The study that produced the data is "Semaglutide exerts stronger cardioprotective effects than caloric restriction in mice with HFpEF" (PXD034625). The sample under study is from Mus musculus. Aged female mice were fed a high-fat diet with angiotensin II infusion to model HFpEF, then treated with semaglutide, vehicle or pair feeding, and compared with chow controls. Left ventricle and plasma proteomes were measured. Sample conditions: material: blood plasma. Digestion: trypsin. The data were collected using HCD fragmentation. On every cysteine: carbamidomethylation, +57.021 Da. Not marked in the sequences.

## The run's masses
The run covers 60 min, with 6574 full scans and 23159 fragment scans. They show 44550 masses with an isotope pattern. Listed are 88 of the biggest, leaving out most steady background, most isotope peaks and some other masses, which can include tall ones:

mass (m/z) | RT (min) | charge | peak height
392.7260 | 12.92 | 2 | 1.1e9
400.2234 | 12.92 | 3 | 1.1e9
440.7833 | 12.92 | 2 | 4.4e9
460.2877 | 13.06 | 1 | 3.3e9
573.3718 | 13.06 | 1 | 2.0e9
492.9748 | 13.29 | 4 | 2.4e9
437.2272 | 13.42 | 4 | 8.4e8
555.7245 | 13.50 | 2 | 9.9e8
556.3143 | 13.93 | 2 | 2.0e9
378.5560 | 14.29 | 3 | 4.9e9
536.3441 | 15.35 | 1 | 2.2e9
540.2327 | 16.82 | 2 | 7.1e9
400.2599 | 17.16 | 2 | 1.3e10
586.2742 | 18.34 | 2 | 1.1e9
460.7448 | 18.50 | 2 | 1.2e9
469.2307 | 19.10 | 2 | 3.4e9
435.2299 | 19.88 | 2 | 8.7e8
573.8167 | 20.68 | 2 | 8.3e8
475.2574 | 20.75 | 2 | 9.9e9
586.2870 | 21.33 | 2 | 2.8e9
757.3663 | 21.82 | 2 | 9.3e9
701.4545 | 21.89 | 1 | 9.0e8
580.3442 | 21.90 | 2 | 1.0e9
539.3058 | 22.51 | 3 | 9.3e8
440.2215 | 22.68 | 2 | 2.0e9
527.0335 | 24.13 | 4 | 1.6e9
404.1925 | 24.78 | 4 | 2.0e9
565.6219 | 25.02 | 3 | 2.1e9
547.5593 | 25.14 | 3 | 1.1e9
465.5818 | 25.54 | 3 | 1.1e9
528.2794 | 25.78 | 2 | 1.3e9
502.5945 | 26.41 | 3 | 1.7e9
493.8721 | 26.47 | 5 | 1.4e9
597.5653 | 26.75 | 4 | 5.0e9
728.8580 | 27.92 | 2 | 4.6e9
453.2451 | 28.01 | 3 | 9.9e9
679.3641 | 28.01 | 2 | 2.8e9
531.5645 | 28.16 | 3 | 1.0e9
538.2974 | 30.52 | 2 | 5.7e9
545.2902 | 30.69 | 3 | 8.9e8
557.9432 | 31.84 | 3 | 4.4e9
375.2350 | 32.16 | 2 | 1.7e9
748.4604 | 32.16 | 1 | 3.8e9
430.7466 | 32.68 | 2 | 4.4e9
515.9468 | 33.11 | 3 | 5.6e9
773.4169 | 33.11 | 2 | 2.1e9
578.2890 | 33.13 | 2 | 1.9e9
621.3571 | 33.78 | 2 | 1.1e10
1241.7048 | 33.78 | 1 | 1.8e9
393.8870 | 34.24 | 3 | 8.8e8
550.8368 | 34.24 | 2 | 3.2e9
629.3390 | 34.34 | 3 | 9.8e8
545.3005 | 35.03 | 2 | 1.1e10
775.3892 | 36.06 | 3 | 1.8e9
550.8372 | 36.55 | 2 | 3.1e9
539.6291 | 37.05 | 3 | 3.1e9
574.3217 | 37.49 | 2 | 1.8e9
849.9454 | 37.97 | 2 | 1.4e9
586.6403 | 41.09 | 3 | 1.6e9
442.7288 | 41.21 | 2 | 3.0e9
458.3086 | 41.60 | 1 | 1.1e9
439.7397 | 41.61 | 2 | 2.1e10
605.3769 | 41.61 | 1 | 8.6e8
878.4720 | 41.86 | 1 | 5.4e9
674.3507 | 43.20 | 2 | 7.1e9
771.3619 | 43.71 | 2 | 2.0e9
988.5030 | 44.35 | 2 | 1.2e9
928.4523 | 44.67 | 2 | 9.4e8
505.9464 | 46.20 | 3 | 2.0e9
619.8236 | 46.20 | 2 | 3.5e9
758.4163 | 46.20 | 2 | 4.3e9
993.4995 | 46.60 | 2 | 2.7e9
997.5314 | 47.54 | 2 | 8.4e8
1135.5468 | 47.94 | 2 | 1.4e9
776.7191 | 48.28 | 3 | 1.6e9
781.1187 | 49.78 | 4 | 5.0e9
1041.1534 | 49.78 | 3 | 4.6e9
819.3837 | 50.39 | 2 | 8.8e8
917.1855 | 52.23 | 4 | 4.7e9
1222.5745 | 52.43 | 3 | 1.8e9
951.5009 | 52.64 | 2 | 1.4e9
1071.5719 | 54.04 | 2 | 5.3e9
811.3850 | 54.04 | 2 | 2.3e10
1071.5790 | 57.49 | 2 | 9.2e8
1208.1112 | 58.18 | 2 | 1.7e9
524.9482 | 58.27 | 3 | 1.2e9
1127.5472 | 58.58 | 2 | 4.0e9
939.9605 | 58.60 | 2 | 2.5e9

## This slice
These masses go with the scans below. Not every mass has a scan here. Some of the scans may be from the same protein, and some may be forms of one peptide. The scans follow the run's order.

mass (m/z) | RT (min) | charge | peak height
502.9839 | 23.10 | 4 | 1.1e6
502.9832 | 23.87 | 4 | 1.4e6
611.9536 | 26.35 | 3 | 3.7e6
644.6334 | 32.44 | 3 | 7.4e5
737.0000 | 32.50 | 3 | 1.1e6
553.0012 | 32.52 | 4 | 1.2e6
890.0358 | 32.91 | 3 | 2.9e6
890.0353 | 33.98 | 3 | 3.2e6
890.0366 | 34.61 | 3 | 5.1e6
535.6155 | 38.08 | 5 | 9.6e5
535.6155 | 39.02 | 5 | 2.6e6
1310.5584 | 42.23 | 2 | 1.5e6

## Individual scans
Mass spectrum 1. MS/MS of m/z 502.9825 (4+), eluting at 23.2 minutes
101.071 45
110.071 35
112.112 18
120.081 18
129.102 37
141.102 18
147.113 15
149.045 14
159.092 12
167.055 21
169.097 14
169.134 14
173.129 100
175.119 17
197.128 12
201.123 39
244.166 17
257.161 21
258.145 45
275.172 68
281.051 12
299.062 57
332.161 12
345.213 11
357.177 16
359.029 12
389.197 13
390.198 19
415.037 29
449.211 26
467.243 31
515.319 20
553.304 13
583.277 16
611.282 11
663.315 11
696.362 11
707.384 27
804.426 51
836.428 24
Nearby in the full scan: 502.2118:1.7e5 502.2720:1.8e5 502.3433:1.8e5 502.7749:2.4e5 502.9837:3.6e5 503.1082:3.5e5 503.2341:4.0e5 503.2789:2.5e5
Call: no peptide assigned

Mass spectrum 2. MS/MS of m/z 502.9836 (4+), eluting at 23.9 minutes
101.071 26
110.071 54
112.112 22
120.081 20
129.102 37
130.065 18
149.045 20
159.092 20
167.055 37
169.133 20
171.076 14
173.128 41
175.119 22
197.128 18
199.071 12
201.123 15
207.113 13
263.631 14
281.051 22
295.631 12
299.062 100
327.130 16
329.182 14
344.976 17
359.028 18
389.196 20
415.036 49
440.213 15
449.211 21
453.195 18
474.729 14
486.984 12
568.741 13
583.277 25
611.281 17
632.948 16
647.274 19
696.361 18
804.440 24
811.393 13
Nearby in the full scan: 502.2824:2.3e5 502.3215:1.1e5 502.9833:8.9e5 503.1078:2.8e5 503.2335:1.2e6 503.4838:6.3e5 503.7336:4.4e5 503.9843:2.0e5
Call: [+26.0157]-IGDQWDKQHDLGHM[+15.9949]MR
Assignment confidence: unlikely
Other possibilities: [+26.0157]-IGDQWDKQHDLGHMM[+15.9949]R [unlikely]
Annotated peaks (first sequence): immonium Q 101.071, immonium H 110.071, a1+ 112.112, immonium W 159.092, a2+ 169.133, y1+ 175.119, b2+ 197.128, y4-CH4SO++ 263.631, y4++ 295.631, y3-CH4SO+ 389.196, b4+ 440.213, y3+ 453.195, prec-CH4SO++++ 486.984, y5-CH4SO+ 583.277, y5+ 647.274, y6-CH4SO+ 696.361, y7-CH4SO+ 811.393

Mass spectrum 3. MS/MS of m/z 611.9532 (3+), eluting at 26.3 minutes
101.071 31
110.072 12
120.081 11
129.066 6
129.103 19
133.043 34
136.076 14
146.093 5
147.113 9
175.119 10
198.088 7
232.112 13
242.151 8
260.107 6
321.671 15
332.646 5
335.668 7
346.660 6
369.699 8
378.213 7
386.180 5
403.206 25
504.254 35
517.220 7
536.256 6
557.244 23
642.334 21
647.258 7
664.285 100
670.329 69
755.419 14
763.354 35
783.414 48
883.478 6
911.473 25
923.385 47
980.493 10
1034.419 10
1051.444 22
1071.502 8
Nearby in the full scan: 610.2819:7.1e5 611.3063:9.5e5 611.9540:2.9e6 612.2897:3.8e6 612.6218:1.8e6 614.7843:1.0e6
Call: DNRGNLLQCVCTGNGR
Assignment confidence: confident
Other possibilities: none
Annotated peaks: immonium Q 101.071, immonium C(cam) 133.043, y1+ 175.119, internal CV-CO 232.112, internal LQ 242.151, internal CV 260.107, y6++ 332.646, b6++ 335.668, b3+ 386.180, y4+ 403.206, y5+ 504.254, y9-H2O++ 517.220, b9++ 536.256, b5+ 557.244, a6+ 642.334, y6-NH3+ 647.258, y6+ 664.285, b6+ 670.329, a7+ 755.419, y7+ 763.354, b7+ 783.414, a8+ 883.478, b8+ 911.473, y8+ 923.385, y9-NH3+ 1034.419, y9+ 1051.444, b9+ 1071.502

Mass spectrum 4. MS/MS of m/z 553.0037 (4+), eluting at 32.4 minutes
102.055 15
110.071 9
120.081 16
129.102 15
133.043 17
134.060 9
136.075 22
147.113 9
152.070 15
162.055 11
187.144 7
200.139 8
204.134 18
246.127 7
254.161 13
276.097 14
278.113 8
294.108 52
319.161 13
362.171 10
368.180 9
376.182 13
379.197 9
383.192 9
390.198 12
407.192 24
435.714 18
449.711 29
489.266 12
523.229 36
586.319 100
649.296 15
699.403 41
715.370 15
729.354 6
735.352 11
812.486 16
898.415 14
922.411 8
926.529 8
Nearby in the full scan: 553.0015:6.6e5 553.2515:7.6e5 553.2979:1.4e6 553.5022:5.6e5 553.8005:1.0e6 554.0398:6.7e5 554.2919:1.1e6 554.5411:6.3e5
Call: RPHETGGYM[+15.9949]LECLCLGN[+0.9840]GK
Assignment confidence: confident
Other possibilities: none
Annotated peaks: immonium E 102.055, immonium H 110.071, y1-H2O+ 129.102, immonium C(cam) 133.043, immonium Y 136.075, y1+ 147.113, y2+ 204.134, b2+ 254.161, internal GGY 278.113, y3+ 319.161, b7++ 368.180, y4+ 376.182, b8++ 449.711, y5+ 489.266, b9++ 523.229, y6+ 649.296, b7+ 735.352, b8+ 898.415, y8+ 922.411

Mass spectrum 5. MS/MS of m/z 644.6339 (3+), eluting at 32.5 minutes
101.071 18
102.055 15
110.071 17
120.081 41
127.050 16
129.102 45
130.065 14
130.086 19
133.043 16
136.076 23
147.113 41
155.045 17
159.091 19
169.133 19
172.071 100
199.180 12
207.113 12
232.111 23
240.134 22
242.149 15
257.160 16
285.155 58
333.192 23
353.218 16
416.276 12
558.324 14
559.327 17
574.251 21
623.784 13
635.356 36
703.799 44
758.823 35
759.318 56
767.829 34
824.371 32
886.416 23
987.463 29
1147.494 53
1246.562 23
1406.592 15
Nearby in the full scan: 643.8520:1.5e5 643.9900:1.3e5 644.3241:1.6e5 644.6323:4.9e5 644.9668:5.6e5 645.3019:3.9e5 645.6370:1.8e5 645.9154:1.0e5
Call: GNLLQCVCTGN[-17.0265]GRGEWK
Assignment confidence: likely
Other possibilities: none
Annotated peaks: immonium Q 101.071, immonium E 102.055, y1-H2O+ 129.102, y1-NH3+ 130.086, immonium C(cam) 133.043, y1+ 147.113, b2-NH3+ 155.045, immonium W 159.091, b2+ 172.071, internal LQ 242.149, a3+ 257.160, b3+ 285.155, y2+ 333.192, y10++ 574.251, y11++ 623.784, y12++ 703.799, y13-H2O++ 758.823, y13-NH3++ 759.318, y13++ 767.829, y14++ 824.371, y8+ 886.416, y9+ 987.463, y10+ 1147.494, y11+ 1246.562, y12+ 1406.592

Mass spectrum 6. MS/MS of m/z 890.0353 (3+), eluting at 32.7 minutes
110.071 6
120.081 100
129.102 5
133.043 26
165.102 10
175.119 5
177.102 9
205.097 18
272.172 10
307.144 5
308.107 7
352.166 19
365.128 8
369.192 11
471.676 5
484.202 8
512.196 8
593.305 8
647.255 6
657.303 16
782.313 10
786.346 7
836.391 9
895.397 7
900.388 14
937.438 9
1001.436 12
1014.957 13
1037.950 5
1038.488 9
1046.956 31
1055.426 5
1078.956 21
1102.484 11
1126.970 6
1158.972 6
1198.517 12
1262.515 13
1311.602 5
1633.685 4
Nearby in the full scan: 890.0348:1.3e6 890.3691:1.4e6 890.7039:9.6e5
Call: FGFCPM[+15.9949]AAHEEICTTNEGVM[+31.9898]YR
Assignment confidence: likely
Other possibilities: FGFCP[+15.9949]MAAHEEICTTNEGVM[+31.9898]YR [unlikely]; FGFCPMAAH[+15.9949]EEICTTNEGVM[+31.9898]YR [unlikely]
Annotated peaks (first sequence): immonium H 110.071, immonium F 120.081, immonium C(cam) 133.043, y1+ 175.119, a2+ 177.102, b2+ 205.097, internal FC 308.107, b3+ 352.166, internal GFC 365.128, a4+ 484.202, b4+ 512.196, b11++ 647.255, y5+ 657.303, y6+ 786.346, y7+ 900.388, y8+ 1001.436, y18-CH4SO++ 1046.956, y18++ 1078.956, y9+ 1102.484, y19-CH4SO++ 1126.970, y19++ 1158.972, y10+ 1262.515, y13+ 1633.685

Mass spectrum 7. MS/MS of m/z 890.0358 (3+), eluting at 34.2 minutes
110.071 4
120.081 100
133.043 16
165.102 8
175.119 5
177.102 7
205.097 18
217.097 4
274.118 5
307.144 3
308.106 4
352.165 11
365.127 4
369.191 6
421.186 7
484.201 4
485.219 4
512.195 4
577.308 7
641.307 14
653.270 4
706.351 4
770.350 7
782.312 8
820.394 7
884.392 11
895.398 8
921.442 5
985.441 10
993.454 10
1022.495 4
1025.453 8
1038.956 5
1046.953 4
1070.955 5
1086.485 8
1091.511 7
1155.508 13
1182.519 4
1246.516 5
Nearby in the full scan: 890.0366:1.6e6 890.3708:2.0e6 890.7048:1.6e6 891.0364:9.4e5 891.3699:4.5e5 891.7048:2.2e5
Call: FGFCPM[+31.9898]AAHEEICTTNEGVM[+15.9949]YR
Assignment confidence: likely
Other possibilities: none
Annotated peaks: immonium H 110.071, immonium F 120.081, immonium C(cam) 133.043, y1+ 175.119, a2+ 177.102, b2+ 205.097, internal FC 308.106, b3+ 352.165, internal GFC 365.127, a4+ 484.201, y3+ 485.219, b4+ 512.195, y5-CH4SO+ 577.308, y5+ 641.307, y6-CH4SO+ 706.351, y6+ 770.350, y7-CH4SO+ 820.394, y7+ 884.392, y8-CH4SO+ 921.442, y8+ 985.441, y9-CH4SO+ 1022.495, y9+ 1086.485, y10-CH4SO+ 1182.519, y10+ 1246.516

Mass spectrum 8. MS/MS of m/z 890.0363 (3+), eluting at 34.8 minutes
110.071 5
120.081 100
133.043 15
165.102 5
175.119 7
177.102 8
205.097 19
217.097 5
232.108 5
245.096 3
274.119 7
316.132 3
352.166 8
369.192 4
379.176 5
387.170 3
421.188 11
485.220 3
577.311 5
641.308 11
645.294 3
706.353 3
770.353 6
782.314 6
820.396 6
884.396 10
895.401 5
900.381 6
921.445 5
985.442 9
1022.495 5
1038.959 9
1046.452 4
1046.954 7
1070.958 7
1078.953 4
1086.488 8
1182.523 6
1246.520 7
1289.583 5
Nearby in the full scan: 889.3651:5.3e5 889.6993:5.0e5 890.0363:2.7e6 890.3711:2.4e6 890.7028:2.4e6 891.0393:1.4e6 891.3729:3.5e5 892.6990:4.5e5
Call: FGFCPM[+31.9898]AAHEEICTTNEGVM[+15.9949]YR
Assignment confidence: likely
Other possibilities: none
Annotated peaks: immonium H 110.071, immonium F 120.081, immonium C(cam) 133.043, y1+ 175.119, a2+ 177.102, b2+ 205.097, b3+ 352.166, y3+ 485.220, y5-CH4SO+ 577.311, y5+ 641.308, y6-CH4SO+ 706.353, y6+ 770.353, y7-CH4SO+ 820.396, y7+ 884.396, y8-CH4SO+ 921.445, y8+ 985.442, y9-CH4SO+ 1022.495, y18-CH4SO++ 1046.954, y18++ 1078.953, y9+ 1086.488, y10-CH4SO+ 1182.523, y10+ 1246.520

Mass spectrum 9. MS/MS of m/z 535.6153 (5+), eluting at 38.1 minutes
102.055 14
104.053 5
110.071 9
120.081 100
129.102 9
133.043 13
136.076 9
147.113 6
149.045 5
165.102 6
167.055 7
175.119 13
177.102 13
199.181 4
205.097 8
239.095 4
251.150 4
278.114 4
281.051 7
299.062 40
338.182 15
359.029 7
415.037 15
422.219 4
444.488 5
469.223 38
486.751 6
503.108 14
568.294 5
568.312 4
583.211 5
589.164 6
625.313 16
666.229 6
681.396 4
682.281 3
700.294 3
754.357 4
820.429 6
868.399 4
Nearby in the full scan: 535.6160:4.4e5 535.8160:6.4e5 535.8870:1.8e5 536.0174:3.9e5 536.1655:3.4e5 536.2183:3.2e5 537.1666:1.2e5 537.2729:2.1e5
Call: FGFCPM[+15.9949]AAHEEICTTNEGVMYR + a calcium ion in place of two protons (+37.947 Da) (site open)
Assignment confidence: unlikely
Other possibilities: none
Annotated peaks: immonium E 102.055, immonium M 104.053, immonium H 110.071, immonium F 120.081, immonium C(cam) 133.043, immonium Y 136.076, y1+ 175.119, a2+ 177.102, b2+ 205.097, y2+ 338.182, y3+ 469.223, y4+ 568.294, y5+ 625.313, b11++ 666.229, y6+ 754.357, y7+ 868.399

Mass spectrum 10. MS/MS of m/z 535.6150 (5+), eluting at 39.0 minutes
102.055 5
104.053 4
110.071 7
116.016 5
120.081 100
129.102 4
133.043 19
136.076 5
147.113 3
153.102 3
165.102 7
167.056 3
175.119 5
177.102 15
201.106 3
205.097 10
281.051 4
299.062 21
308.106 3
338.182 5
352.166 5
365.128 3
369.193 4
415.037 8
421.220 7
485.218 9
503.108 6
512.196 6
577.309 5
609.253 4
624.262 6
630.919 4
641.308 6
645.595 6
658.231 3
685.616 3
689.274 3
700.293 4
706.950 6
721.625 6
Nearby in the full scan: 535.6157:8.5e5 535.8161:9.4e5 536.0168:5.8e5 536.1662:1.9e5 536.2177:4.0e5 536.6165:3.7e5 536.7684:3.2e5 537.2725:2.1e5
Call: FGFCPMAAHEEICTTNEGVM[+15.9949]YR + a calcium ion in place of two protons (+37.947 Da) (site open)
Assignment confidence: possible
Other possibilities: none
Annotated peaks: immonium E 102.055, immonium M 104.053, immonium H 110.071, immonium F 120.081, immonium C(cam) 133.043, immonium Y 136.076, y1+ 175.119, a2+ 177.102, b2+ 205.097, internal FC 308.106, y2+ 338.182, b3+ 352.166, internal GFC 365.128, y3-CH4SO+ 421.220, y3+ 485.218, b4+ 512.196, y5-CH4SO+ 577.309, b5+ 609.253, y5+ 641.308, y16+++ 645.595, b11++ 658.231, y17+++ 689.274, y18+++ 721.625

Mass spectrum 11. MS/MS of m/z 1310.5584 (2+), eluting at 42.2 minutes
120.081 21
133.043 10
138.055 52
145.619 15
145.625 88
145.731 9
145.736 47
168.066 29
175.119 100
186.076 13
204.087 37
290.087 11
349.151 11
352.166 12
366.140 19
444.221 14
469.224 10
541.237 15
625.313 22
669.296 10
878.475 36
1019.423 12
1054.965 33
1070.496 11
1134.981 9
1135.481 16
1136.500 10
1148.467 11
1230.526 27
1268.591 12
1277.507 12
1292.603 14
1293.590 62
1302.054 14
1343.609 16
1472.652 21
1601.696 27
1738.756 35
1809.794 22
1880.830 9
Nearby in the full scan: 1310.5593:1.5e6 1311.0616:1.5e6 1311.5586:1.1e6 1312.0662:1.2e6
Call: FGFCPMAAHEEICTTNEGVMYR
Assignment confidence: confident
Other possibilities: none
Annotated peaks: immonium F 120.081, immonium C(cam) 133.043, y1+ 175.119, b3+ 352.166, y3+ 469.224, y5+ 625.313, b9+ 1019.423, y18++ 1054.965, y9+ 1070.496, y19++ 1134.981, y19++ M+1 1135.481, b10+ 1148.467, y10+ 1230.526, b11+ 1277.507, prec-NH3++ 1302.054, y11+ 1343.609, y12+ 1472.652, y13+ 1601.696, y14+ 1738.756, y15+ 1809.794, y16+ 1880.830

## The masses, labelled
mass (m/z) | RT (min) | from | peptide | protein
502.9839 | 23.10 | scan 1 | unknown | -
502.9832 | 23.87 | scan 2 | [+26.0157]-IGDQWDKQHDLGHM[+15.9949]MR (only a guess) | Fn1, if the peptide is right
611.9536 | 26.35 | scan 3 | DNRGNLLQCVCTGNGR | Fn1
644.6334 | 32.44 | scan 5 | GNLLQCVCTGN[-17.0265]GRGEWK (uncertain) | Fn1, if the peptide is right
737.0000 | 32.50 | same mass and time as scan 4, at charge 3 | RPHETGGYM[+15.9949]LECLCLGN[+0.9840]GK | Fn1
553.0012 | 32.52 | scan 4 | RPHETGGYM[+15.9949]LECLCLGN[+0.9840]GK | Fn1
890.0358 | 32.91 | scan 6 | FGFCPM[+15.9949]AAHEEICTTNEGVM[+31.9898]YR (site uncertain) | Fn1
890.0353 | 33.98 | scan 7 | FGFCPM[+31.9898]AAHEEICTTNEGVM[+15.9949]YR (uncertain) | Fn1, if the peptide is right
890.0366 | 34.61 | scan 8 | FGFCPM[+31.9898]AAHEEICTTNEGVM[+15.9949]YR (uncertain) | Fn1, if the peptide is right
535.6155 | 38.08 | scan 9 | FGFCPM[+15.9949]AAHEEICTTNEGVMYR, carrying a calcium ion in place of two protons (+37.947 Da) at an undetermined site (only a guess) | Fn1, if the peptide is right
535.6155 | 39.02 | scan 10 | FGFCPMAAHEEICTTNEGVM[+15.9949]YR and a calcium ion in place of two protons (+37.947 Da), position not fixed by the fragments (only a guess) | Fn1, if the peptide is right
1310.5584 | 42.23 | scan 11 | FGFCPMAAHEEICTTNEGVMYR | Fn1

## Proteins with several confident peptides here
- Scans 3, 4, 6 and 11: 3 peptides of Fibronectin (Fn1, P11276). These scans cover residues 157-175, 251-266 and 458-479 of its 2477 residues. Scans 2, 5, 7, 8, 9 and 10 may belong here too.